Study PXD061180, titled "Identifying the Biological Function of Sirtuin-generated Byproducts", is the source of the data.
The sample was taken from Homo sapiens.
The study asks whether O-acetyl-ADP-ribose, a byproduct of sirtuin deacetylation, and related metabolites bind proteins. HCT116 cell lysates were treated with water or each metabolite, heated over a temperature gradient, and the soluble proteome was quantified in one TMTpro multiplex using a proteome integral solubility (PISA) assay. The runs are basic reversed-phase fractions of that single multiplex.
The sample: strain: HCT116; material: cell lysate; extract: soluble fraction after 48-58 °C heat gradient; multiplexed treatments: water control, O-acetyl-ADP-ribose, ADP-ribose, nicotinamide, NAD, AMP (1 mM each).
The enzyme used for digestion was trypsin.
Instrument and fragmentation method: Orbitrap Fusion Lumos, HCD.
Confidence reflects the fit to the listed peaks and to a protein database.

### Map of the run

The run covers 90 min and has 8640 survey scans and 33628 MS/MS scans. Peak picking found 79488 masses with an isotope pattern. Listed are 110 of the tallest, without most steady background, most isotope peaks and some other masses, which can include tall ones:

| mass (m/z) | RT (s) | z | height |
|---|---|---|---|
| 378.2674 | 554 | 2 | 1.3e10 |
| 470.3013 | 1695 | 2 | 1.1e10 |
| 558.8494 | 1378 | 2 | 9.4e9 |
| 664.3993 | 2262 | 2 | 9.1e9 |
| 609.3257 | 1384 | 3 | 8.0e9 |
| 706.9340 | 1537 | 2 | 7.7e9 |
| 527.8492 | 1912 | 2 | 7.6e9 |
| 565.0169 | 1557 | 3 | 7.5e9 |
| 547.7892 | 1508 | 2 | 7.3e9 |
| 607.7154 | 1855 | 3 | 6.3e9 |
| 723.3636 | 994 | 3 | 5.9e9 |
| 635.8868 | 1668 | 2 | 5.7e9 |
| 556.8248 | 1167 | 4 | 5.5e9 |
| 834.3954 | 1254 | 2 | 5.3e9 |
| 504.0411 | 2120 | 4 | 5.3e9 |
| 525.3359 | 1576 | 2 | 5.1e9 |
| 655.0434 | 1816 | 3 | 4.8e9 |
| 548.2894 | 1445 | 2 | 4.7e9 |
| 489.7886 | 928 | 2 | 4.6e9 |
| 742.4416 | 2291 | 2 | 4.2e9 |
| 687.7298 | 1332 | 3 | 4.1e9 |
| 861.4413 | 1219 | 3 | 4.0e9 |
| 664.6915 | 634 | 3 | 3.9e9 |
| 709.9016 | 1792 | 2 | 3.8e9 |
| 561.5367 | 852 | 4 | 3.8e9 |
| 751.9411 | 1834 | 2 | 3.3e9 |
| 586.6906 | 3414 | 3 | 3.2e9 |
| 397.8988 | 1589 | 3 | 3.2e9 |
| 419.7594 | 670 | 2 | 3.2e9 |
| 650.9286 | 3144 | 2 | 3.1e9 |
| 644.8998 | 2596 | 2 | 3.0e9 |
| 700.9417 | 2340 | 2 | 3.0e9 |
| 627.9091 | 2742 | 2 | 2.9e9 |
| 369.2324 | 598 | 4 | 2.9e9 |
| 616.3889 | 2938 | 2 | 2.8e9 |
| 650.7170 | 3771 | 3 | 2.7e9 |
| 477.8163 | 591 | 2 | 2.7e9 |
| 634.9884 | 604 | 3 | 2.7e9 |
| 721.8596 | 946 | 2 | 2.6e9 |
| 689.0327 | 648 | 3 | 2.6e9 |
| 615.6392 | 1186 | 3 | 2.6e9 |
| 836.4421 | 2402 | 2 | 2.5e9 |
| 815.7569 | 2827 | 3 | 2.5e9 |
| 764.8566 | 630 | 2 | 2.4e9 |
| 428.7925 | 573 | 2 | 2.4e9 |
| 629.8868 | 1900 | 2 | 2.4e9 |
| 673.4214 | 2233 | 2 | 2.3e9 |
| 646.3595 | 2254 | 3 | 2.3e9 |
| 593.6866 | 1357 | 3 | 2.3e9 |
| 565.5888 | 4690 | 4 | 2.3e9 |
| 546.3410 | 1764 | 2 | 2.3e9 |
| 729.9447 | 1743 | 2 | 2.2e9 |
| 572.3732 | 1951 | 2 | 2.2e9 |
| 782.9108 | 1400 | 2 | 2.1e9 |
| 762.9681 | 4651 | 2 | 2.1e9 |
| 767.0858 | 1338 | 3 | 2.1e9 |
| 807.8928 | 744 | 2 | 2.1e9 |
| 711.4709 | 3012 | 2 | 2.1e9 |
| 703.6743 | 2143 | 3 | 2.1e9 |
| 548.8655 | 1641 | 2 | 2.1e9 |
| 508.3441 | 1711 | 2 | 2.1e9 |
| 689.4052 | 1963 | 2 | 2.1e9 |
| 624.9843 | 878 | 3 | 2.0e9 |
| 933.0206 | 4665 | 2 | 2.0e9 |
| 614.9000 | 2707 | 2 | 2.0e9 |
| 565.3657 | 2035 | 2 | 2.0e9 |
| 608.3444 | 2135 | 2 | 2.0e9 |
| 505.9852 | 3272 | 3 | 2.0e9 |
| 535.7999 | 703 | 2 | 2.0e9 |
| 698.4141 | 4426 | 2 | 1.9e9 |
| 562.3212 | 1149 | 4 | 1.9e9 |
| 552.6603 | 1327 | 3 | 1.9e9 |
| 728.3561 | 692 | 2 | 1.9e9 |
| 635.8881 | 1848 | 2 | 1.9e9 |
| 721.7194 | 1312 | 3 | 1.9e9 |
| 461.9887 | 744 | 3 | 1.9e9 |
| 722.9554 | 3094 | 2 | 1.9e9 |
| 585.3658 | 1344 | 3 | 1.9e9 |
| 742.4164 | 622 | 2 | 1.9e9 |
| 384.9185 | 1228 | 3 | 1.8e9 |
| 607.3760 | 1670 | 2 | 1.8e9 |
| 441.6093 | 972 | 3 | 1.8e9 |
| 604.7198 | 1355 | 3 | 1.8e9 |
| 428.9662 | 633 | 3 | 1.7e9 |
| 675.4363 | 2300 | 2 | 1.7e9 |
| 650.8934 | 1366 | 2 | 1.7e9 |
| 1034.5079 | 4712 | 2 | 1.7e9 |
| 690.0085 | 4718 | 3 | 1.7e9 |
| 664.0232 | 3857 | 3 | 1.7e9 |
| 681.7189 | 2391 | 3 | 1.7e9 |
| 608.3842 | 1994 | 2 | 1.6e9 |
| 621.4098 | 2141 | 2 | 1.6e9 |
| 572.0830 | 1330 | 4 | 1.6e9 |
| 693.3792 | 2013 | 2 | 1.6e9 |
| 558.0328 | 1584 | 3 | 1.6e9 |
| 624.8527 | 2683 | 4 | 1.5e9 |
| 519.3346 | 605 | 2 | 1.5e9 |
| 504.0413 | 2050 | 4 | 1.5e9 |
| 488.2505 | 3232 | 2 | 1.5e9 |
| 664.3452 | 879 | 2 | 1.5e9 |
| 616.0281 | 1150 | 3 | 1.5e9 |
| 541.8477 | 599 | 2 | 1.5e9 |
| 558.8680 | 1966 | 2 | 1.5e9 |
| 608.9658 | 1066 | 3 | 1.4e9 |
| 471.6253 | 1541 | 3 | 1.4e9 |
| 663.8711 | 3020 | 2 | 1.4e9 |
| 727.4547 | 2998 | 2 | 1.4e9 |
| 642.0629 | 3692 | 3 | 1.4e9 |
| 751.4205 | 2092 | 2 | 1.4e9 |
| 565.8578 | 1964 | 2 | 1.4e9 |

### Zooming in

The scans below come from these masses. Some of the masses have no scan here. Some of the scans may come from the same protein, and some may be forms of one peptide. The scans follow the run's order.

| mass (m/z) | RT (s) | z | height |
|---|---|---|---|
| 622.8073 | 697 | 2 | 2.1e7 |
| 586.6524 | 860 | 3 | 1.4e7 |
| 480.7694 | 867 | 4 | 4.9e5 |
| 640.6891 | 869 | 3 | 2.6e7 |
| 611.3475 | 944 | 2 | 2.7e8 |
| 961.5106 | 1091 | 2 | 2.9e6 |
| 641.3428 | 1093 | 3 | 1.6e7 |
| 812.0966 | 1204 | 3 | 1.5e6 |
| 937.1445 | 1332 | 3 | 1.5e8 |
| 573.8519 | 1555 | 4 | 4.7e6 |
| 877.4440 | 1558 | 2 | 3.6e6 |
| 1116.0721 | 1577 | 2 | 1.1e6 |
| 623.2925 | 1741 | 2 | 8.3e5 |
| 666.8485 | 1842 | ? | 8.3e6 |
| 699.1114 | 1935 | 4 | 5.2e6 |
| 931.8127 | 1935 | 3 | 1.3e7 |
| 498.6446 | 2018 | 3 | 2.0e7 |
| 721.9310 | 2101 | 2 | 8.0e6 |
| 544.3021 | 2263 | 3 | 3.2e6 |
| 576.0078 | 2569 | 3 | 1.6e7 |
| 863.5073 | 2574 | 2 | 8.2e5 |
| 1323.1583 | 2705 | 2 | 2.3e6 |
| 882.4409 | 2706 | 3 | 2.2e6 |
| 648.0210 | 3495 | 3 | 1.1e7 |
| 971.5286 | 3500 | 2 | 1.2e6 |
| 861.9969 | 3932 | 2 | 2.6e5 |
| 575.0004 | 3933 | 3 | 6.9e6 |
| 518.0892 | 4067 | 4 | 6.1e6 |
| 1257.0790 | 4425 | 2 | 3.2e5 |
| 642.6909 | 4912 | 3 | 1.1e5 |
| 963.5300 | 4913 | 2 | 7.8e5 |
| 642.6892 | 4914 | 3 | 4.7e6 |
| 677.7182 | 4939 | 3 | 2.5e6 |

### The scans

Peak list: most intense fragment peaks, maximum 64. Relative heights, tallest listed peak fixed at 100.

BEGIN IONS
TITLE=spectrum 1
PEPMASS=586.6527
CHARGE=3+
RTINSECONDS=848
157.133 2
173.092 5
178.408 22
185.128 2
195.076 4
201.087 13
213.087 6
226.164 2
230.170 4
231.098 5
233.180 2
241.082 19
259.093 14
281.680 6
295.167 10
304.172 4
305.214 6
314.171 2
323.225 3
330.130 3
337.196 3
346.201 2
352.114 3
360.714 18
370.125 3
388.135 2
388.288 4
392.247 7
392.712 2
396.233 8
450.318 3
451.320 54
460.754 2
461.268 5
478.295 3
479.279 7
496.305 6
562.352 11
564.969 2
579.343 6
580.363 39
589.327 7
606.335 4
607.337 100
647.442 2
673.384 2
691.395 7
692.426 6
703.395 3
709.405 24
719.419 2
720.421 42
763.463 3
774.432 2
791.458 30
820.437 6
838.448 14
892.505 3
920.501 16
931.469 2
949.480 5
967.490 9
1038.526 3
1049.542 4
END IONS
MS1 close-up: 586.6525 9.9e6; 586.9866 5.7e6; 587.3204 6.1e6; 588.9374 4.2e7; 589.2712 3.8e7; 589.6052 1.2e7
Peaks accounted for:
157.133 → LA-CO internal
173.092 → AE-CO internal
185.128 → LA internal
201.087 → AE internal
226.164 → y1 2+
231.098 → EE-CO internal
241.082 → EE-H2O internal
259.093 → EE internal
281.680 → y2-H2O 2+
305.214 → cleaved tag
314.171 → LAE internal
330.130 → AEE internal
346.201 → y3-H2O 2+
370.125 → EEE-H2O internal
388.135 → EEE internal
392.247 → b1
451.320 → y1
461.268 → b2-H2O
479.279 → b2
562.352 → y2-H2O
579.343 → a3
580.363 → y2
589.327 → b3-H2O
607.337 → b3
691.395 → y3-H2O
692.426 → a4
703.395 → b4-NH3
709.405 → y3
720.421 → b4
763.463 → a5
774.432 → b5-NH3
791.458 → b5
820.437 → y4-H2O
838.448 → y4
892.505 → a6
920.501 → b6
949.480 → y5-H2O
967.490 → y5
1038.526 → y6
1049.542 → b7
Peptide: (+304.21)-SSQLAEEEEK(+304.21)
ID confidence: firm, 99%

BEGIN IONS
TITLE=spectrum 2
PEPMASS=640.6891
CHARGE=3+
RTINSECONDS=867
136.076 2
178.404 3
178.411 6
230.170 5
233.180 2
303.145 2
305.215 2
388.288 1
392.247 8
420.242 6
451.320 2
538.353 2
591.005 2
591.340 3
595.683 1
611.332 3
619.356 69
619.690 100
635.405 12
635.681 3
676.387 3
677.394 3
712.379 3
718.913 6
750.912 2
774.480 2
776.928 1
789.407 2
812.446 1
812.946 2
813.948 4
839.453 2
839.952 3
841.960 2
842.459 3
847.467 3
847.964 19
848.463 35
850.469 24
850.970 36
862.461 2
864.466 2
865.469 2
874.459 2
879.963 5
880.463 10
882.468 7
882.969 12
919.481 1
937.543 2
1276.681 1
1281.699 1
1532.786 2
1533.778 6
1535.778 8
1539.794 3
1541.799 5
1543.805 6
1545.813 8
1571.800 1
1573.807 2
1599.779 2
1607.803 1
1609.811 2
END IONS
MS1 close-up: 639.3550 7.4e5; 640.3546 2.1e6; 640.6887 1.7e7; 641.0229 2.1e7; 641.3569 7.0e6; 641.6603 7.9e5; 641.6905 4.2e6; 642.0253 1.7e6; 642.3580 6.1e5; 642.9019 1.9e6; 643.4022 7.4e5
Peaks accounted for:
136.076 → imm. Y
305.215 → cleaved tag
392.247 → a1
420.242 → b1
451.320 → y1
538.353 → y2
619.356 → precursor-CH4SO 3+
619.690 → precursor-CH4SO 3+ isotope
635.405 → y3
677.394 → y9 2+
718.913 → y10-CH4SO 2+
750.912 → y10 2+
774.480 → y4-NH3
789.407 → b5-CH4SO
937.543 → y5-NH3
Peptide: (+304.21)-DM(+15.99)AQSIYRPSK(+304.21)
ID confidence: good, 90%

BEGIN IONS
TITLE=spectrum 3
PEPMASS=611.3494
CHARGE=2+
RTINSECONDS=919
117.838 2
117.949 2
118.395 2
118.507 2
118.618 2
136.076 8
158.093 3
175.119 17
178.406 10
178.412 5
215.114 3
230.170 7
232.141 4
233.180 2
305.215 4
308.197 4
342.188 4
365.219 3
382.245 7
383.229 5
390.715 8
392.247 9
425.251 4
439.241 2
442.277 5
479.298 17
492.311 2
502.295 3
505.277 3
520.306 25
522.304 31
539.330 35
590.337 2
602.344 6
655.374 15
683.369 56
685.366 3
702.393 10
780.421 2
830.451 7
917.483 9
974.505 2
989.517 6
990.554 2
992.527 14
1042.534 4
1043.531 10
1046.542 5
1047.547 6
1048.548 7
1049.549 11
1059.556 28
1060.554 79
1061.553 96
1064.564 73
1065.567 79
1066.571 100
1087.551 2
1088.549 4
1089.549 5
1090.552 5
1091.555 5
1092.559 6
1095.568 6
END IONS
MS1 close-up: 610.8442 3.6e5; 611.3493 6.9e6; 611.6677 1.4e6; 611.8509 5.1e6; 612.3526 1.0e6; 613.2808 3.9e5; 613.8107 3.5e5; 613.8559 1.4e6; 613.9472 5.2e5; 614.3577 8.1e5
Peaks accounted for:
136.076 → imm. Y
158.093 → y1-NH3
175.119 → y1
215.114 → y2-NH3
232.141 → y2
305.215 → cleaved tag
308.197 → PPL internal
365.219 → PPLG internal
392.247 → b1
425.251 → y4-NH3
442.277 → y4
492.311 → a2
502.295 → b2-H2O
520.306 → b2
522.304 → y5-NH3
539.330 → y5
602.344 → precursor-H2O 2+
655.374 → a3
683.369 → b3
685.366 → y6-NH3
702.393 → y6
780.421 → b4
830.451 → y7
990.554 → b6
Peptide: (+304.21)-SQYPPLGR
ID confidence: firm, 99%

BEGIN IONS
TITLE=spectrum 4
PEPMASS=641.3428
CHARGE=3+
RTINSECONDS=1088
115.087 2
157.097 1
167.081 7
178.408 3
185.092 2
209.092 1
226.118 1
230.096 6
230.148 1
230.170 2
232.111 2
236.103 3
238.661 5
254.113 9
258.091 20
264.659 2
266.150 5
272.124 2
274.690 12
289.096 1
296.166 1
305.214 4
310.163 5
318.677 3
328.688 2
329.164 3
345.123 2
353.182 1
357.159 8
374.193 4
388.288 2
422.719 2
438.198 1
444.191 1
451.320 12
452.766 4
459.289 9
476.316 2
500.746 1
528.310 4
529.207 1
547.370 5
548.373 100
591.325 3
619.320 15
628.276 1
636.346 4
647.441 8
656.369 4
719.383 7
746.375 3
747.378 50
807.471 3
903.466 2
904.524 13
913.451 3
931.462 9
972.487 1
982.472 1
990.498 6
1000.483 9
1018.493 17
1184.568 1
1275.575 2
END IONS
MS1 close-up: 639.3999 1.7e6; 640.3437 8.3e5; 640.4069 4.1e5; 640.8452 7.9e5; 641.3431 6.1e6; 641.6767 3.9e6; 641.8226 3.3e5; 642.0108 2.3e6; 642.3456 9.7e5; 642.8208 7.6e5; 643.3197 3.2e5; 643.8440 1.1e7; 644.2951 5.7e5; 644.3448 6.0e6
Peaks accounted for:
157.097 → PS-CO internal
167.081 → PS-H2O internal
185.092 → PS internal
226.118 → QP internal
230.096 → PC(+57.02)-CO internal
254.113 → PSS-H2O internal
258.091 → PC(+57.02) internal
272.124 → PSS internal
274.690 → y2 2+
289.096 → C(+57.02)Q internal
305.214 → cleaved tag
345.123 → SPC(+57.02) internal
357.159 → PC(+57.02)V internal
444.191 → SPC(+57.02)V internal
451.320 → y1
452.766 → y5 2+
459.289 → b2
529.207 → PSSPC(+57.02) internal
548.373 → y2
591.325 → a3
619.320 → b3
628.276 → PSSPC(+57.02)V internal
647.441 → y3
719.383 → a4
747.378 → b4
807.471 → y4
903.466 → a6
904.524 → y5
913.451 → b6-H2O
931.462 → b6
990.498 → a7
1000.483 → b7-H2O
1018.493 → b7
1275.575 → b9
Peptide: (+304.21)-PGC(+57.02)QPSSPC(+57.02)VPK(+304.21)
ID confidence: firm, 99%

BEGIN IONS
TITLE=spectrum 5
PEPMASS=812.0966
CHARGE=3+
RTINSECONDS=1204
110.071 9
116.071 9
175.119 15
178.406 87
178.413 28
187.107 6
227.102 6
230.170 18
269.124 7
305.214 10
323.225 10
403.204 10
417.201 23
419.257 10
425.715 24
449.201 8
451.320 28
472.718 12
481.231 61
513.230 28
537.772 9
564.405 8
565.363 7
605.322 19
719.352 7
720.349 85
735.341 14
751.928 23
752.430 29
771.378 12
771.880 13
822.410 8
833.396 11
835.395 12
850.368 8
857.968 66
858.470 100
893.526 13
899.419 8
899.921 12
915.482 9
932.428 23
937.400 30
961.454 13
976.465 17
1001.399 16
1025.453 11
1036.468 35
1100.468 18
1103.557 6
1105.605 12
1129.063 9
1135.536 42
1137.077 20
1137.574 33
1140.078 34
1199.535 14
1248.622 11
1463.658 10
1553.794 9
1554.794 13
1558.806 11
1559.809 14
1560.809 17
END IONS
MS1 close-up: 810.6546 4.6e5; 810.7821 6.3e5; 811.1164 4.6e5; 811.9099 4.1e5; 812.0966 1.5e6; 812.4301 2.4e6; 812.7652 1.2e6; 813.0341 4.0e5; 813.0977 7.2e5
Peaks accounted for:
305.214 → cleaved tag
419.257 → b1
451.320 → y1
564.405 → y2
605.322 → b3
720.349 → b4
751.928 → y10 2+
752.430 → y10 2+ isotope
771.378 → b11 2+
771.880 → b11 2+ isotope
857.968 → y12 2+
858.470 → y12 2+ isotope
893.526 → y5
915.482 → y13 2+
932.428 → b6
1105.605 → y7
Peptide: (+304.21)-NADDPDLQRPDEEAIK(+304.21)
ID confidence: firm, 99%

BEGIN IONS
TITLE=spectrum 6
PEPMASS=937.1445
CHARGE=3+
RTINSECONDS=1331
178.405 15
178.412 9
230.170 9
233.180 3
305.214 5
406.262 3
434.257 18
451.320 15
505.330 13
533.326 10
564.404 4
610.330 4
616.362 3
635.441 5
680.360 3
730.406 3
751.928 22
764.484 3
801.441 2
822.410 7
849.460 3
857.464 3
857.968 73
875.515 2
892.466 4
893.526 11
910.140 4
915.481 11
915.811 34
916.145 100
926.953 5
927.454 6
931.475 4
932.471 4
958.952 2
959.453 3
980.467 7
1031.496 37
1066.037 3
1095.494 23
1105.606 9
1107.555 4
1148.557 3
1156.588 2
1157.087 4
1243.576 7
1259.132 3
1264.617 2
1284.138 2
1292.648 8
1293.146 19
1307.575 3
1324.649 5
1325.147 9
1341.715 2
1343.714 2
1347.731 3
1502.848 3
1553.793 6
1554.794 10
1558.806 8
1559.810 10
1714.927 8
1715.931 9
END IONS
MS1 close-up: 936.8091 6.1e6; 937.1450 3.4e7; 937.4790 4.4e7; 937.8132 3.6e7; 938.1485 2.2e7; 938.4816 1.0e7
Relative to scan 5, the neutral mass is about 375.14 Da heavier. Shared peaks include that scan's y1, y2, y5, y7, y10 2+, y12 2+ and y13 2+. Shifted by that mass, divided by the ion's charge: that scan's b3 to 980.467 (b6 here), b4 to 1095.494 (b7 here), b6 to 1307.575 (b9 here), b11 2+ to 958.952 (b14 2+ here).
Peaks accounted for:
305.214 → cleaved tag
406.262 → a1
434.257 → b1
451.320 → y1
505.330 → a2
533.326 → b2
564.404 → y2
610.330 → PDLQR internal
616.362 → b3-CH4SO
635.441 → y3
680.360 → b3
730.406 → b4-CH4SO
751.928 → y10 2+
764.484 → y4
801.441 → b5-CH4SO
849.460 → y12-NH3 2+
857.968 → y12 2+
875.515 → y5-H2O
893.526 → y5
915.481 → y13 2+
915.811 → precursor-CH4SO 3+
916.145 → precursor-CH4SO 3+ isotope
931.475 → precursor-NH3 3+
958.952 → b14 2+
959.453 → b14 2+ isotope
980.467 → b6
1031.496 → b7-CH4SO
1095.494 → b7
1105.606 → y7
1243.576 → b9-CH4SO
1307.575 → b9
1502.848 → y10
1714.927 → y12
1715.931 → y12 isotope
Peptide: (+304.21)-EVM(+15.99)NADDPDLQRPDEEAIK(+304.21)
ID confidence: firm, 99%

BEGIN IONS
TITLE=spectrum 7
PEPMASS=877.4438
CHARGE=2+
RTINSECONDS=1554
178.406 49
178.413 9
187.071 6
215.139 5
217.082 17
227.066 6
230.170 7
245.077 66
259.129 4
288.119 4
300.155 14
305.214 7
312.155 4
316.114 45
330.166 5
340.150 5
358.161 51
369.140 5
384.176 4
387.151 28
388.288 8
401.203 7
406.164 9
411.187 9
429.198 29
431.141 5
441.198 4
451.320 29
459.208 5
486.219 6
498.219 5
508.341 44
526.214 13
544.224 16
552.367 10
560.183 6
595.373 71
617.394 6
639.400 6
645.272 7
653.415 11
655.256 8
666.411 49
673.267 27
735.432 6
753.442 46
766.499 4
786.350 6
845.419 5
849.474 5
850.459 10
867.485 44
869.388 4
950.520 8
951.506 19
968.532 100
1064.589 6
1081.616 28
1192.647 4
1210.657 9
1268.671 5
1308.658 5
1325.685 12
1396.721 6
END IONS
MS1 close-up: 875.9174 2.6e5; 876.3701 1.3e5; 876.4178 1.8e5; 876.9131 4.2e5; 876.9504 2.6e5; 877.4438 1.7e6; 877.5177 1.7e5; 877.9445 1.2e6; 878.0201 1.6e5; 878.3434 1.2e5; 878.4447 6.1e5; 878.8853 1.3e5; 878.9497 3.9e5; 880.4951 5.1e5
Peaks accounted for:
187.071 → AD internal
215.139 → IT internal
217.082 → a2
227.066 → b2-H2O
245.077 → b2
300.155 → LAD internal
305.214 → cleaved tag
316.114 → ADE internal
330.166 → a3
340.150 → b3-H2O
358.161 → b3
401.203 → a4
411.187 → b4-H2O
429.198 → b4
451.320 → y1
459.208 → DEIT internal
508.341 → y2
526.214 → b5-H2O
544.224 → b5
595.373 → y3
645.272 → a6
655.256 → b6-H2O
666.411 → y4
673.267 → b6
735.432 → y5-H2O
753.442 → y5
786.350 → b7
849.474 → y6-H2O
850.459 → y6-NH3
867.485 → y6
869.388 → b8-H2O
950.520 → y7-H2O
951.506 → y7-NH3
968.532 → y7
1064.589 → y8-NH3
1081.616 → y8
1192.647 → y9-H2O
1210.657 → y9
1308.658 → y10-NH3
1325.685 → y10
1396.721 → y11
Peptide: DELADEITNSASGK(+304.21)
ID confidence: firm, 99%

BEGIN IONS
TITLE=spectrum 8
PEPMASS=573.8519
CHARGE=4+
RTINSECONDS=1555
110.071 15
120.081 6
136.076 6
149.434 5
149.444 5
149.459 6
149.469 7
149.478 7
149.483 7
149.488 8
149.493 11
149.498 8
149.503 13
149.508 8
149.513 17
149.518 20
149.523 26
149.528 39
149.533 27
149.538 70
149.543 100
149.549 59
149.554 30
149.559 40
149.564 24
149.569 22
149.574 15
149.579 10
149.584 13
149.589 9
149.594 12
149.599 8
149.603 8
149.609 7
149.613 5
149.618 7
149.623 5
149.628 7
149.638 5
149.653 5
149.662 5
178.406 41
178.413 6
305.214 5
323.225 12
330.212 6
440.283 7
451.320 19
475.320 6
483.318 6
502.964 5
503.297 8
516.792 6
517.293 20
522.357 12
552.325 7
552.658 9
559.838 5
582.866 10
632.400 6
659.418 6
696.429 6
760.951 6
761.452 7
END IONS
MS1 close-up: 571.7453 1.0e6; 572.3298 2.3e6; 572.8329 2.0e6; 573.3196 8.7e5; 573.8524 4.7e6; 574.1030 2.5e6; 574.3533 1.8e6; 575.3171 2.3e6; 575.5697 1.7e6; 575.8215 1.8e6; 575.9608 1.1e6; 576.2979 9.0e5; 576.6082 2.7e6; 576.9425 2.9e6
Peaks accounted for:
110.071 → imm. H
305.214 → cleaved tag
330.212 → y3 2+
451.320 → y1
483.318 → b3 2+
522.357 → y2
582.866 → b5 2+
632.400 → b6 2+
659.418 → y3
696.429 → b7 2+
760.951 → b8 2+
761.452 → b8 2+ isotope
Peptide: (+304.21)-K(+304.21)LDAQVQELHAK(+304.21)
ID confidence: good, 90%

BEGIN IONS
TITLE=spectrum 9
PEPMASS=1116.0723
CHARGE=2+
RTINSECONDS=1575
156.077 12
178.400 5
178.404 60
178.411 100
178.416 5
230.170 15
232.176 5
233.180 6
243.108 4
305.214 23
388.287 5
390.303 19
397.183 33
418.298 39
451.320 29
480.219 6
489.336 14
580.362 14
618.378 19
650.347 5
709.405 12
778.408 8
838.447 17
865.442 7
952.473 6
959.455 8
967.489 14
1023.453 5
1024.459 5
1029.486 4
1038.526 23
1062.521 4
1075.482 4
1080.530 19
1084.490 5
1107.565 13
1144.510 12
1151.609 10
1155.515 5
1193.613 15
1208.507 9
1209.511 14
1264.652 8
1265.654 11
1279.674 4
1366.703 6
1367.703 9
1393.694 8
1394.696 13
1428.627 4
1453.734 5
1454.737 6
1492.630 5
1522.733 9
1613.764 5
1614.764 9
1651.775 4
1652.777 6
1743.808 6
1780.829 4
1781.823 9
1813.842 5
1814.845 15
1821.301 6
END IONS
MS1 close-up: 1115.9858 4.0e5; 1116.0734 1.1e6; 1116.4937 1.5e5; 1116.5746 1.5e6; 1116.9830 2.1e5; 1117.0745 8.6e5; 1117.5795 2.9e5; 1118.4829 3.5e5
Compared with scan 1, the neutral mass is about 473.19 Da heavier. Recurring here: that scan's y1, y2, y3, y4, y5 and y6. Shifted by that mass: that scan's b1 to 865.442 (b5 here), b2 to 952.473 (b6 here), b3 to 1080.530 (b7 here), b4 to 1193.613 (b8 here), b5 to 1264.652 (b9 here).
Peaks accounted for:
305.214 → cleaved tag
390.303 → a1
418.298 → b1
451.320 → y1
489.336 → b2
580.362 → y2
618.378 → b3
709.405 → y3
778.408 → b4
838.447 → y4
865.442 → b5
952.473 → b6
967.489 → y5
1038.526 → y6
1062.521 → b7-H2O
1080.530 → b7
1107.565 → precursor-NH3 2+
1151.609 → y7
1193.613 → b8
1264.652 → b9
1265.654 → b9 isotope
1279.674 → y8
1366.703 → y9
1367.703 → y9 isotope
1393.694 → b10
1394.696 → b10 isotope
1453.734 → y10
1454.737 → y10 isotope
1522.733 → b11
1613.764 → y11
1614.764 → y11 isotope
1651.775 → b12
1652.777 → b12 isotope
1780.829 → b13
1781.823 → b13 isotope
1813.842 → y13
Peptide: (+304.21)-IAEC(+57.02)SSQLAEEEEK(+304.21)
ID confidence: firm, 99%

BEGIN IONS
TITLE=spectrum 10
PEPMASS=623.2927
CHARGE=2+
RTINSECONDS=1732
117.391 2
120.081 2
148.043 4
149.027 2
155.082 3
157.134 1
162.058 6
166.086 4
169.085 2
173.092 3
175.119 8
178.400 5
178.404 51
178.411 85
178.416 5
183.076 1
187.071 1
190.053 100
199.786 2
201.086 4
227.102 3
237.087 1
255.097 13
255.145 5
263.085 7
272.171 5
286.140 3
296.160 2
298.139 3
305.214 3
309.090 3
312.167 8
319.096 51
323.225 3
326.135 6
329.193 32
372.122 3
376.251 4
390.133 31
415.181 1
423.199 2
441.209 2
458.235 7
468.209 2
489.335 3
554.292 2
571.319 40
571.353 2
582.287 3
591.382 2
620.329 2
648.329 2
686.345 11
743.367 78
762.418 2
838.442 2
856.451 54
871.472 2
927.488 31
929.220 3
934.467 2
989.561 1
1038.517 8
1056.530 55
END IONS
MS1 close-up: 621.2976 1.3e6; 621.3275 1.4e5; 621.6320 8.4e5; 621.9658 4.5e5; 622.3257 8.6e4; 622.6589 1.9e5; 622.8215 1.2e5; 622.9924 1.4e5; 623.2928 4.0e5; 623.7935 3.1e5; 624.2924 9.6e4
Peaks accounted for:
155.082 → GP internal
162.058 → a1
173.092 → EA-CO internal
175.119 → y1
183.076 → EA-H2O internal
187.071 → EG internal
190.053 → b1
201.086 → EA internal
255.097 → b2-CH4SO
255.145 → y2-NH3
272.171 → y2
286.140 → LGD internal
312.167 → y3-NH3
319.096 → b2
326.135 → b3-CH4SO
329.193 → y3
372.122 → b3-H2O
390.133 → b3
415.181 → GDLE internal
441.209 → y4-NH3
458.235 → y4
554.292 → y5-NH3
571.319 → y5
686.345 → y6
743.367 → y7
838.442 → y8-H2O
856.451 → y8
927.488 → y9
1038.517 → y10-H2O
1056.530 → y10
Peptide: (+42.01)-M(+15.99)EALGDLEGPR
ID confidence: firm, 99%

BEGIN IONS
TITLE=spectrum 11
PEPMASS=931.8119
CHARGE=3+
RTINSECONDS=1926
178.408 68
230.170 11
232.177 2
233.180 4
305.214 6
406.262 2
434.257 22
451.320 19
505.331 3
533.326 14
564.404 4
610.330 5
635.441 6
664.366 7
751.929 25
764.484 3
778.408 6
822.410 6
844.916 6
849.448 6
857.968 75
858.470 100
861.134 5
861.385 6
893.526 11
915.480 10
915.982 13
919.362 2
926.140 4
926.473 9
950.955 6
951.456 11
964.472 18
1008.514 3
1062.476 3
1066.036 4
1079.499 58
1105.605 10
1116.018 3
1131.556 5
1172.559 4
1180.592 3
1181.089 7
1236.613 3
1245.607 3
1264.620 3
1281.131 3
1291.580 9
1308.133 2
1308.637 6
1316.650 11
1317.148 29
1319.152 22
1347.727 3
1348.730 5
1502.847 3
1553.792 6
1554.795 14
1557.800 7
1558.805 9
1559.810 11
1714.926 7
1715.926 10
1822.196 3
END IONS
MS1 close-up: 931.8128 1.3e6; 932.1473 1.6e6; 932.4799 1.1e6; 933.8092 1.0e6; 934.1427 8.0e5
Compared with scan 6, the neutral mass is about 16.00 Da lighter. Recurring here: that scan's y4, y5, y7, y10, y10 2+, y12, y12 2+ and y13 2+. Shifted by that mass, divided by the ion's charge: that scan's b3 to 664.366, b6 to 964.472, b7 to 1079.499, b9 to 1291.580, b14 2+ to 950.955.
Peaks accounted for:
305.214 → cleaved tag
406.262 → a1
434.257 → b1
451.320 → y1
505.331 → a2
533.326 → b2
564.404 → y2
610.330 → PDLQR internal
635.441 → y3
664.366 → b3
751.929 → y10 2+
764.484 → y4
778.408 → b4
844.916 → b12 2+
849.448 → b5
857.968 → y12 2+
858.470 → y12 2+ isotope
893.526 → y5
915.480 → y13 2+
915.982 → y13 2+ isotope
926.140 → precursor-NH3 3+
926.473 → precursor-NH3 3+ isotope
950.955 → b14 2+
951.456 → b14 2+ isotope
964.472 → b6
1008.514 → y15 2+
1062.476 → b7-NH3
1079.499 → b7
1105.605 → y7
1180.592 → y18 2+
1181.089 → y18 2+ isotope
1291.580 → b9
1502.847 → y10
1714.926 → y12
1715.926 → y12 isotope
Peptide: (+304.21)-EVMNADDPDLQRPDEEAIK(+304.21)
ID confidence: firm, 99%

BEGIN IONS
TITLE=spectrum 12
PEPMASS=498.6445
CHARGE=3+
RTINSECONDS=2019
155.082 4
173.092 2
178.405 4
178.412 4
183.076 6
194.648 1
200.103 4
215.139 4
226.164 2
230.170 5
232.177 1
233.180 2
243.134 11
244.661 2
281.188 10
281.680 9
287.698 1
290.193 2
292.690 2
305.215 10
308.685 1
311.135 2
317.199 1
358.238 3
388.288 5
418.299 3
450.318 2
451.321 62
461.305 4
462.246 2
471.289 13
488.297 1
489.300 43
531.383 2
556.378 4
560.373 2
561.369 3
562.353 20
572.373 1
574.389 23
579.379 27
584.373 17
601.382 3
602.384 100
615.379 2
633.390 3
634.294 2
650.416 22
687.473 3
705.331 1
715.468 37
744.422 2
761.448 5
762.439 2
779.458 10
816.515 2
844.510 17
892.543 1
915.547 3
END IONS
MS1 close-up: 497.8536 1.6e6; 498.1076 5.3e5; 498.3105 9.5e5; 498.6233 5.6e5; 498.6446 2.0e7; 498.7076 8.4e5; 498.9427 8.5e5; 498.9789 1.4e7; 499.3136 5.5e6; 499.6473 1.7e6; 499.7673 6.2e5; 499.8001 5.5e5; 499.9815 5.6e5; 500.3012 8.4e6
Peaks accounted for:
200.103 → AQ internal
215.139 → LE-CO internal
226.164 → y1 2+
243.134 → LE internal
281.680 → y2-NH3 2+
290.193 → y2 2+
305.215 → cleaved tag
317.199 → y3-NH3 2+
451.321 → y1
461.305 → a2
471.289 → b2-H2O
489.300 → b2
561.369 → y2-H2O
562.353 → y2-NH3
574.389 → a3
579.379 → y2
584.373 → b3-H2O
602.384 → b3
633.390 → y3-NH3
650.416 → y3
687.473 → a4
715.468 → b4
761.448 → y4-H2O
762.439 → y4-NH3
779.458 → y4
816.515 → a5
844.510 → b5
892.543 → y5
915.547 → b6
Peptide: (+304.21)-PSILEAQK(+304.21)
ID confidence: firm, 99%

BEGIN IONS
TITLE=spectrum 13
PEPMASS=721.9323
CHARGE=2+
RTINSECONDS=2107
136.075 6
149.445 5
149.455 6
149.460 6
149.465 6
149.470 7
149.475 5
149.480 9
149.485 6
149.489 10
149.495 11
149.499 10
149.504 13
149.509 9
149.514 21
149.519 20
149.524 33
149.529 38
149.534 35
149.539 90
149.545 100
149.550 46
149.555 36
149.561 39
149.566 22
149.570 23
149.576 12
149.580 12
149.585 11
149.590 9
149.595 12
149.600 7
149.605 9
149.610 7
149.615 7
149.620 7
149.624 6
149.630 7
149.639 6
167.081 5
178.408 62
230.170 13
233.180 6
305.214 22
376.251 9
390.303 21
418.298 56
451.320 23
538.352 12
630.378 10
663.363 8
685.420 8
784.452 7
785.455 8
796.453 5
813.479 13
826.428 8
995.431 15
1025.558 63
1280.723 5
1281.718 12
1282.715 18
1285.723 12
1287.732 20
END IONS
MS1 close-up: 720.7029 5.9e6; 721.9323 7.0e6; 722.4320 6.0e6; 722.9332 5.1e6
Peaks accounted for:
305.214 → cleaved tag
390.303 → a1
418.298 → b1
451.320 → y1
538.352 → y2
630.378 → b3
685.420 → y3
796.453 → y4-NH3
813.479 → y4
1025.558 → y6
Peptide: (+304.21)-LPDQFSK(+304.21)
ID confidence: firm, 98%

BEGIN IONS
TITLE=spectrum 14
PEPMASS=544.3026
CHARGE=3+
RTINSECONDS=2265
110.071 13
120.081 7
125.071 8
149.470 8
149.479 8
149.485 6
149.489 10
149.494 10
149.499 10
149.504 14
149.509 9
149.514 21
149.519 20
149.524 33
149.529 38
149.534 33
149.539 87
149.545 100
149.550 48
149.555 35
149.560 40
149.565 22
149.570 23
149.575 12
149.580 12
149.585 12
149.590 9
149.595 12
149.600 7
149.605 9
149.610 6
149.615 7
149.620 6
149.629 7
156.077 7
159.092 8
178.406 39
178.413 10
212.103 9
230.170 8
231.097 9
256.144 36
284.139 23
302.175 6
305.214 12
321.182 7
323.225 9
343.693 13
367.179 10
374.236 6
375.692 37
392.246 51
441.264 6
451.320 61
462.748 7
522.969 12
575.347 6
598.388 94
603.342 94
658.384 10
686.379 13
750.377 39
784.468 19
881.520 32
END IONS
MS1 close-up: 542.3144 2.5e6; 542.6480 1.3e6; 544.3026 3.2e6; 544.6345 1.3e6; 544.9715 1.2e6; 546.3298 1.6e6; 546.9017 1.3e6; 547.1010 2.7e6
Peaks accounted for:
120.081 → imm. F
159.092 → imm. W
305.214 → cleaved tag
392.246 → b1
441.264 → y4 2+
451.320 → y1
522.969 → precursor-CH4SO 3+
575.347 → a3
598.388 → y2
603.342 → b3
686.379 → b4-CH4SO
750.377 → b4
784.468 → y3
881.520 → y4
Peptide: (+304.21)-SPNM(+15.99)PWFK(+304.21)
ID confidence: firm, 99%

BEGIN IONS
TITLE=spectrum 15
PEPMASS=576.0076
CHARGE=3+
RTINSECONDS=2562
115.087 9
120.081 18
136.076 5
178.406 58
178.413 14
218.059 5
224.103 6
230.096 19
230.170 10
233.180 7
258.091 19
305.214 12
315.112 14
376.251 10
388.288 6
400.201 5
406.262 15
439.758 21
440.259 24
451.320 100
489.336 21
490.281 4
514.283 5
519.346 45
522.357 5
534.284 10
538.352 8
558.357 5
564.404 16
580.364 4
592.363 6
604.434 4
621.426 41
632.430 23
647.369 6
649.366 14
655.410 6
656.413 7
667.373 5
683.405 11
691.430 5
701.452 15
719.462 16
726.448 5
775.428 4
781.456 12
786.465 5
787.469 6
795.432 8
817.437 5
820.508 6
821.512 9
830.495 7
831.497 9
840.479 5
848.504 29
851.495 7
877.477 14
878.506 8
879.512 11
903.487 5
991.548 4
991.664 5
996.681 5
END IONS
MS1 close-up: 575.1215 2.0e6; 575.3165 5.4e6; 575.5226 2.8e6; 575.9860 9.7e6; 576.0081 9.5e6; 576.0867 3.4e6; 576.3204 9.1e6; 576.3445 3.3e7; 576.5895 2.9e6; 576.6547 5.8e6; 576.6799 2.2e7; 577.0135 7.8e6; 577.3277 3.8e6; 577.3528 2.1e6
Peaks accounted for:
218.059 → C(+57.02)G internal
230.096 → PC(+57.02)-CO internal
258.091 → PC(+57.02) internal
305.214 → cleaved tag
315.112 → PC(+57.02)G internal
406.262 → b1
439.758 → y5 2+
440.259 → y5 2+ isotope
451.320 → y1
519.346 → b2
564.404 → y2
604.434 → a3
621.426 → y3
632.430 → b3
701.452 → b4-H2O
719.462 → b4
781.456 → y4
820.508 → a5
830.495 → b5-H2O
848.504 → b5
878.506 → y5
Peptide: (+304.21)-TLISEPC(+57.02)GIK(+304.21)
ID confidence: firm, 99%

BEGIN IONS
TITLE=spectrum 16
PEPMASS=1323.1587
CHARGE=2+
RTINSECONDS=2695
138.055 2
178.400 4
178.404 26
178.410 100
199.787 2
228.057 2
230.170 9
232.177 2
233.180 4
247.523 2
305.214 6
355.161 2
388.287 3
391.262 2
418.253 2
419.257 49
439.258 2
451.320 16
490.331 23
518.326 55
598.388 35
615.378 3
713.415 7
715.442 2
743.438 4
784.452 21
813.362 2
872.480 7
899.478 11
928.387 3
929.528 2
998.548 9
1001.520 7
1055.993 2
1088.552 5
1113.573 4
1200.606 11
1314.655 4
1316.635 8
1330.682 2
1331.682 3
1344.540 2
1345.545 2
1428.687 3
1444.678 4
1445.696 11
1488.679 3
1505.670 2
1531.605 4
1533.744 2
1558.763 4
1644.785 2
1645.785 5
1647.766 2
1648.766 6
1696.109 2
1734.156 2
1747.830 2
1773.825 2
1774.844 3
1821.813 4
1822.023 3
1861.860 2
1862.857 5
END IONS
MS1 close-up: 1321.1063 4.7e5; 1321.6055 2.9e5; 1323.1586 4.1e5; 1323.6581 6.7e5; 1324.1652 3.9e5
Peaks accounted for:
305.214 → cleaved tag
355.161 → PQE internal
391.262 → a1
419.257 → b1
451.320 → y1
490.331 → a2
518.326 → b2
598.388 → y2
615.378 → b3
713.415 → y3
715.442 → a4
743.438 → b4
784.452 → y4
872.480 → b5
899.478 → y5
998.548 → y6
1001.520 → b6
1055.993 → y16-NH3 2+
1088.552 → b7
1113.573 → y7
1200.606 → y8
1314.655 → precursor-NH3 2+
1330.682 → b9
1331.682 → b9 isotope
1428.687 → b10-NH3
1444.678 → y10
1445.696 → b10
1644.785 → y12
1647.766 → b12
1773.825 → y13
1774.844 → y13 isotope
1861.860 → b14
Peptide: (+304.21)-NVPQEESLEDSDVDADFK(+304.21)
ID confidence: firm, 99%

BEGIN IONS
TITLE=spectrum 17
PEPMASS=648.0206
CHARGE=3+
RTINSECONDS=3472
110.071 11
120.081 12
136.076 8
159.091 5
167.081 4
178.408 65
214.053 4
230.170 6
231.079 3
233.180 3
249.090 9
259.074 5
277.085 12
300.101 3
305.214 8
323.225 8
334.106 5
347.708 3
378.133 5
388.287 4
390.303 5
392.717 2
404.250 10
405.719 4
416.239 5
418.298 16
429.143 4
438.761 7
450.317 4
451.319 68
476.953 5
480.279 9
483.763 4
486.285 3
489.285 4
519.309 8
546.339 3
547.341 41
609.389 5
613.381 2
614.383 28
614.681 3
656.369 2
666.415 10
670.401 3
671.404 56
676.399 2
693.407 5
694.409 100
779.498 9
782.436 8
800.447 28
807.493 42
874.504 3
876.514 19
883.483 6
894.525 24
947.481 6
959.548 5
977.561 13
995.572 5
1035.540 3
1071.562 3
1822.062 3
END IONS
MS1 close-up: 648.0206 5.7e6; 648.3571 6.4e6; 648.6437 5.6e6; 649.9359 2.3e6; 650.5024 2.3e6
Peaks accounted for:
120.081 → imm. F
136.076 → imm. Y
231.079 → TM(+15.99)-H2O internal
249.090 → TM(+15.99) internal
259.074 → M(+15.99)E-H2O internal
277.085 → M(+15.99)E internal
305.214 → cleaved tag
334.106 → M(+15.99)EG internal
378.133 → TM(+15.99)E internal
390.303 → a1
418.298 → b1
451.319 → y1
547.341 → b2
614.383 → y2
666.415 → a3
671.404 → y3
676.399 → b3-H2O
694.409 → b3
779.498 → a4
782.436 → y4-H2O
800.447 → y4
807.493 → b4
876.514 → b5-H2O
883.483 → y5-CH4SO
894.525 → b5
947.481 → y5
977.561 → b6-H2O
995.572 → b6
1071.562 → y7-CH4SO
Peptide: (+304.21)-IEFISTM(+15.99)EGYK(+304.21)
ID confidence: firm, 99%

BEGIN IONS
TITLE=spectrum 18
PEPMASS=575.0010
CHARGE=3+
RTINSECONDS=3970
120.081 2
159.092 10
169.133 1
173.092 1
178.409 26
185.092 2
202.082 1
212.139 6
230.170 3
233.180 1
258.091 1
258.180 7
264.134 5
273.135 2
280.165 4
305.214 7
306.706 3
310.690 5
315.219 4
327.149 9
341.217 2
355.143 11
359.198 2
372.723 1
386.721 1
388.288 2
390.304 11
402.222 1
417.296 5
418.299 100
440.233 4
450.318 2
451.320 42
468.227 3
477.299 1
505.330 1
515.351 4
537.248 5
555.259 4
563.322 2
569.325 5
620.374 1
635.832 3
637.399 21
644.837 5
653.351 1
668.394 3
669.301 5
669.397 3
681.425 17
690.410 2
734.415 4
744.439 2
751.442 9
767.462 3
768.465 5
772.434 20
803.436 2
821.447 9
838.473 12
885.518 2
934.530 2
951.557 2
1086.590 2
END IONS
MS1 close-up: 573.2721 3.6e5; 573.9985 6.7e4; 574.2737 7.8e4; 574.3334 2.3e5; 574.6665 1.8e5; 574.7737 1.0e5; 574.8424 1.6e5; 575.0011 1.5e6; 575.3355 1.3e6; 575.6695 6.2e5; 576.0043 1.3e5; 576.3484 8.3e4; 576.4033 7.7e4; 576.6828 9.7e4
Peaks accounted for:
159.092 → imm. W
202.082 → SN internal
258.091 → PC(+57.02) internal
305.214 → cleaved tag
310.690 → y2-NH3 2+
355.143 → PPC(+57.02) internal
390.304 → a1
418.299 → b1
451.320 → y1
468.227 → PPC(+57.02)I internal
515.351 → b2
555.259 → PPC(+57.02)IS internal
569.325 → precursor-NH3 3+
620.374 → y2-NH3
637.399 → y2
644.837 → y8-NH3 2+
653.351 → y8 2+
669.301 → PPC(+57.02)ISN internal
734.415 → y3-NH3
744.439 → a4
751.442 → y3
772.434 → b4
821.447 → y4-NH3
838.473 → y4
885.518 → b5
934.530 → y5-NH3
951.557 → y5
1086.590 → b7
Peptide: (+304.21)-IPPC(+57.02)ISNWK(+304.21)
ID confidence: firm, 99%

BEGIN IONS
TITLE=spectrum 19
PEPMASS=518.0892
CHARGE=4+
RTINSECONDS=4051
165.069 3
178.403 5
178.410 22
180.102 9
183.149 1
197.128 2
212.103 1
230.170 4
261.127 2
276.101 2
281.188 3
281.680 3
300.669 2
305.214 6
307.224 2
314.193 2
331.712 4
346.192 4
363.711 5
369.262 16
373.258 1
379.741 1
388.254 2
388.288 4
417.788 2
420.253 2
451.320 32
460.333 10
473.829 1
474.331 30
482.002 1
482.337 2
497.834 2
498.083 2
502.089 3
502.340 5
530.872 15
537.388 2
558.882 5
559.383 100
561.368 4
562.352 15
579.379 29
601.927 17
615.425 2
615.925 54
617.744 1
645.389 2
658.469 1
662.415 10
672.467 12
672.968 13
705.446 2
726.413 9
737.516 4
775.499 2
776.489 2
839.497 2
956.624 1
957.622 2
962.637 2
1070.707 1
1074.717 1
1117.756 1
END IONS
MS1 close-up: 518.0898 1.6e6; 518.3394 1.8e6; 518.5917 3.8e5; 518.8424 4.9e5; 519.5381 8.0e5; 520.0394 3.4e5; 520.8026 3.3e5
Peaks accounted for:
261.127 → LM(+15.99) internal
276.101 → M(+15.99)Q internal
281.680 → y2-NH3 2+
305.214 → cleaved tag
331.712 → y3-CH4SO 2+
363.711 → y3 2+
369.262 → b1 2+
388.254 → y4-CH4SO 2+
417.788 → b2 2+
420.253 → y4 2+
451.320 → y1
474.331 → b3 2+
502.089 → precursor-CH4SO 4+
502.340 → precursor-CH4SO 4+ isotope
530.872 → b4 2+
559.383 → b5 2+
561.368 → y2-H2O
562.352 → y2-NH3
579.379 → y2
615.925 → b6 2+
662.415 → y3-CH4SO
672.467 → b7 2+
672.968 → b7 2+ isotope
726.413 → y3
737.516 → b1
775.499 → y4-CH4SO
839.497 → y4
1117.756 → b5
Peptide: (+304.21)-K(+304.21)PIIGILM(+15.99)QK(+304.21)
ID confidence: firm, 99%

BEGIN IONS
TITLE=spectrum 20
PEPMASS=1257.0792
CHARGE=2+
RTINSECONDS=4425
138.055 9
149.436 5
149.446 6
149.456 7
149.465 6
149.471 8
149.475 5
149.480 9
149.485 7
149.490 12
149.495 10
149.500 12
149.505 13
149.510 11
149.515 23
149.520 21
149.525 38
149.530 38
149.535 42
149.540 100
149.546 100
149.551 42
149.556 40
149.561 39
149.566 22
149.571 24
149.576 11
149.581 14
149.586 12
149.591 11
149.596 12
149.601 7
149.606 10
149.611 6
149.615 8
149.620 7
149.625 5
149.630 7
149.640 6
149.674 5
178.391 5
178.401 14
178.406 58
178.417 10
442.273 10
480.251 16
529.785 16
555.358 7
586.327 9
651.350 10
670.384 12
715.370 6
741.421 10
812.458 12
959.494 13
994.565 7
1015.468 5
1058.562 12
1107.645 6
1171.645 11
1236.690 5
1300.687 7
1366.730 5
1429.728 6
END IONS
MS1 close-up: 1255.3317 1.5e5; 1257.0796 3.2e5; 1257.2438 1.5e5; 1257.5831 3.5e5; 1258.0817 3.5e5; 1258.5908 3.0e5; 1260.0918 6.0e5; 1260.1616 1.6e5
Peaks accounted for:
442.273 → b1
555.358 → b2
670.384 → b3
715.370 → b10 2+
741.421 → b4
812.458 → b5
959.494 → b6
994.565 → b7-CH4SO
1058.562 → b7
1107.645 → b8-CH4SO
1171.645 → b8
1236.690 → b9-CH4SO
1300.687 → b9
1429.728 → b10
Peptide: (+304.21)-HIDAAM(+15.99)VLEEC(+57.02)AQDYEEAV
ID confidence: good, 90%

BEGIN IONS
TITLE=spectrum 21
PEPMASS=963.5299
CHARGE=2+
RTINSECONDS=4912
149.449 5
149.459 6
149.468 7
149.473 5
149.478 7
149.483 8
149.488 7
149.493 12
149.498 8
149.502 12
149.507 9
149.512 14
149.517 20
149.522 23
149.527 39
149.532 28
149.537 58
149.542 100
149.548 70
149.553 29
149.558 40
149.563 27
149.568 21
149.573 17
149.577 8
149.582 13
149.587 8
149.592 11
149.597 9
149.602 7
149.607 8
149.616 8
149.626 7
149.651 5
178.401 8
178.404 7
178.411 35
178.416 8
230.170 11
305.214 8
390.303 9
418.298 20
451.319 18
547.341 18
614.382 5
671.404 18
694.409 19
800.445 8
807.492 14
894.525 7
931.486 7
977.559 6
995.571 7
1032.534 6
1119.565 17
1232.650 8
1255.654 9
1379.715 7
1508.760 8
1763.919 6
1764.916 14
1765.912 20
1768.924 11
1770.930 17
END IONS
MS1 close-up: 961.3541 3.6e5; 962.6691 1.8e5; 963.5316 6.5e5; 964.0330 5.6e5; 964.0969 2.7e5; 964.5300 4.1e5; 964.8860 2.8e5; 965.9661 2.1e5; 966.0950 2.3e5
Compared with scan 17, the neutral mass is about 15.99 Da lighter. The peaks in common include that scan's b3, b4, b5, b6, y1, y2, y3 and y4. Shifted by that mass: that scan's y5 to 931.486.
Peaks accounted for:
305.214 → cleaved tag
390.303 → a1
418.298 → b1
451.319 → y1
547.341 → b2
614.382 → y2
671.404 → y3
694.409 → b3
800.445 → y4
807.492 → b4
894.525 → b5
931.486 → y5
977.559 → b6-H2O
995.571 → b6
1032.534 → y6
1119.565 → y7
1232.650 → y8
1255.654 → b8
1379.715 → y9
1508.760 → y10
Peptide: (+304.21)-IEFISTMEGYK(+304.21)
ID confidence: firm, 99%

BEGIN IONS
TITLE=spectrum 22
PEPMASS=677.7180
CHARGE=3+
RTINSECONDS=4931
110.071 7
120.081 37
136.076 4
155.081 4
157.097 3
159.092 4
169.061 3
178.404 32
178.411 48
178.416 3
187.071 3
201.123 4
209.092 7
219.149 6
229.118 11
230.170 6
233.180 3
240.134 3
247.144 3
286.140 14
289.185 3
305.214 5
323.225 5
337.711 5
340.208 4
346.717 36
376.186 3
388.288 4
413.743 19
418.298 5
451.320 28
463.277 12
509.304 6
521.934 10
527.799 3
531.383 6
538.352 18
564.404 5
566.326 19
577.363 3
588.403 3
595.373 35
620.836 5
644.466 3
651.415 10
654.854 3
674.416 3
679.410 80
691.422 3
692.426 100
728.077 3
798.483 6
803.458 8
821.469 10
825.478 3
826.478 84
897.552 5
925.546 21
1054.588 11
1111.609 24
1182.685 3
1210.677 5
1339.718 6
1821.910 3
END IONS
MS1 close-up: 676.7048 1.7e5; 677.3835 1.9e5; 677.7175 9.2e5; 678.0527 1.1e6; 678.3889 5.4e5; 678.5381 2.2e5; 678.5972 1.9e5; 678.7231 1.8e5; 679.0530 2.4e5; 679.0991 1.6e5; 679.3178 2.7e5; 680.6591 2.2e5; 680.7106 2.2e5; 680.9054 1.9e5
Peaks accounted for:
120.081 → imm. F
155.081 → PG internal
157.097 → GV internal
169.061 → EG-H2O internal
187.071 → EG internal
201.123 → VE-CO internal
219.149 → FV-CO internal
229.118 → VE internal
247.144 → FV internal
286.140 → VEG internal
289.185 → y3-H2O 2+
305.214 → cleaved tag
337.711 → y4-H2O 2+
346.717 → y4 2+
376.186 → FVE internal
451.320 → y1
509.304 → b2
538.352 → y2
566.326 → b3
577.363 → y3-H2O
595.373 → y3
651.415 → a4
674.416 → y4-H2O
679.410 → b4
692.426 → y4
798.483 → a5
803.458 → y5-H2O
821.469 → y5
826.478 → b5
897.552 → a6
925.546 → b6
1054.588 → b7
1111.609 → b8
1182.685 → a9
1210.677 → b9
1339.718 → b10
Peptide: (+304.21)-GFGIFVEGVEPGSK(+304.21)
ID confidence: firm, 99%

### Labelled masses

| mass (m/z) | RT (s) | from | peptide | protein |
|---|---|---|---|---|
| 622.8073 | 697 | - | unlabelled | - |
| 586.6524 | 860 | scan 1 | (+304.21)-SSQLAEEEEK(+304.21) | MYH10 |
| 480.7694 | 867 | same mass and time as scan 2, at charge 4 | (+304.21)-DM(+15.99)AQSIYRPSK(+304.21) | SNW1 |
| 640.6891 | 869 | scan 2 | (+304.21)-DM(+15.99)AQSIYRPSK(+304.21) | SNW1 |
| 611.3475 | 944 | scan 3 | (+304.21)-SQYPPLGR | EEF1A2 |
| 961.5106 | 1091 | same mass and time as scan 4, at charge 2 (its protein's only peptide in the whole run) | (+304.21)-PGC(+57.02)QPSSPC(+57.02)VPK(+304.21) | TRAFD1 (rests on one peptide) |
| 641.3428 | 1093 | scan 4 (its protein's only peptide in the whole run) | (+304.21)-PGC(+57.02)QPSSPC(+57.02)VPK(+304.21) | TRAFD1 (rests on one peptide) |
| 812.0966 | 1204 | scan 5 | (+304.21)-NADDPDLQRPDEEAIK(+304.21) | SNW1 |
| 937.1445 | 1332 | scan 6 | (+304.21)-EVM(+15.99)NADDPDLQRPDEEAIK(+304.21) | SNW1 |
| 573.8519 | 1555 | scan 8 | (+304.21)-K(+304.21)LDAQVQELHAK(+304.21) | MYH10 |
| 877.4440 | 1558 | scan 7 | DELADEITNSASGK(+304.21) | MYH10 |
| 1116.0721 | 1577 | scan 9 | (+304.21)-IAEC(+57.02)SSQLAEEEEK(+304.21) | MYH10 |
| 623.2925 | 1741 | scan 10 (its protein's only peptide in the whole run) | (+42.01)-M(+15.99)EALGDLEGPR | SLC18B1 (rests on one peptide) |
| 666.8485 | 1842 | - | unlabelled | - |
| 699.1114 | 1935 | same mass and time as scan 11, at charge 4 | (+304.21)-EVMNADDPDLQRPDEEAIK(+304.21) | SNW1 |
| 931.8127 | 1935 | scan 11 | (+304.21)-EVMNADDPDLQRPDEEAIK(+304.21) | SNW1 |
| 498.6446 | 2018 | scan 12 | (+304.21)-PSILEAQK(+304.21) | ELP1 |
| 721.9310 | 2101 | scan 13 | (+304.21)-LPDQFSK(+304.21) | RAPGEF6 |
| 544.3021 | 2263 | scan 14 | (+304.21)-SPNM(+15.99)PWFK(+304.21) | EEF1A2 |
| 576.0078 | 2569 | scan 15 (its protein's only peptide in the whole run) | (+304.21)-TLISEPC(+57.02)GIK(+304.21) | PRMT3 (rests on one peptide) |
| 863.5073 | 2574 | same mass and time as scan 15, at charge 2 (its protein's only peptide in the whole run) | (+304.21)-TLISEPC(+57.02)GIK(+304.21) | PRMT3 (rests on one peptide) |
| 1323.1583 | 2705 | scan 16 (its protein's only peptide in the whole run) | (+304.21)-NVPQEESLEDSDVDADFK(+304.21) | KPNA3 (rests on one peptide) |
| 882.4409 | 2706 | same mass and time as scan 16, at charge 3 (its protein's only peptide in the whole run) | (+304.21)-NVPQEESLEDSDVDADFK(+304.21) | KPNA3 (rests on one peptide) |
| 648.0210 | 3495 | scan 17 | (+304.21)-IEFISTM(+15.99)EGYK(+304.21) | GGH |
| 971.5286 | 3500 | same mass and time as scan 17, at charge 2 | (+304.21)-IEFISTM(+15.99)EGYK(+304.21) | GGH |
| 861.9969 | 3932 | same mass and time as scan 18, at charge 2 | (+304.21)-IPPC(+57.02)ISNWK(+304.21) | SNW1 |
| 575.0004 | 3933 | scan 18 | (+304.21)-IPPC(+57.02)ISNWK(+304.21) | SNW1 |
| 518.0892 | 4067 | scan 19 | (+304.21)-K(+304.21)PIIGILM(+15.99)QK(+304.21) | GGH |
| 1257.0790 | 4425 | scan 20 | (+304.21)-HIDAAM(+15.99)VLEEC(+57.02)AQDYEEAV | ELP1 |
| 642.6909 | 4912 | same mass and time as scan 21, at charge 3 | (+304.21)-IEFISTMEGYK(+304.21) | GGH |
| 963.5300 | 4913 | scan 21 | (+304.21)-IEFISTMEGYK(+304.21) | GGH |
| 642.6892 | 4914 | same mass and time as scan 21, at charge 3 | (+304.21)-IEFISTMEGYK(+304.21) | GGH |
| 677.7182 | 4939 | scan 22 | (+304.21)-GFGIFVEGVEPGSK(+304.21) | RAPGEF6 |

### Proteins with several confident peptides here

- Scans 1, 7, 8 and 9: 4 peptides of Myosin-10 (MYH10, P35580). These scans cover residues 1008-1021, 1256-1267 and 1711-1724 of its 1976 residues.
- Scans 2, 5, 6, 11 and 18: 4 peptides of SNW domain-containing protein 1 (SNW1, Q13573). These scans cover residues 123-141, 247-255 and 442-452 of its 536 residues.
- Scans 3 and 14: 2 peptides of Elongation factor 1-alpha 2 (EEF1A2, Q05639). These scans cover residues 205-212 and 416-423 of its 463 residues.
- Scans 12 and 20: 2 peptides of Elongator complex protein 1 (ELP1, O95163). These scans cover residues 1062-1080 and 1111-1118 of its 1332 residues.
- Scans 13 and 22: 2 peptides of Rap guanine nucleotide exchange factor 6 (RAPGEF6, Q8TEU7). These scans cover residues 553-566 and 811-817 of its 1601 residues.
- Scans 17, 19 and 21: 2 peptides of Gamma-glutamyl hydrolase (GGH, Q92820). These scans cover residues 33-42 and 225-235 of its 318 residues.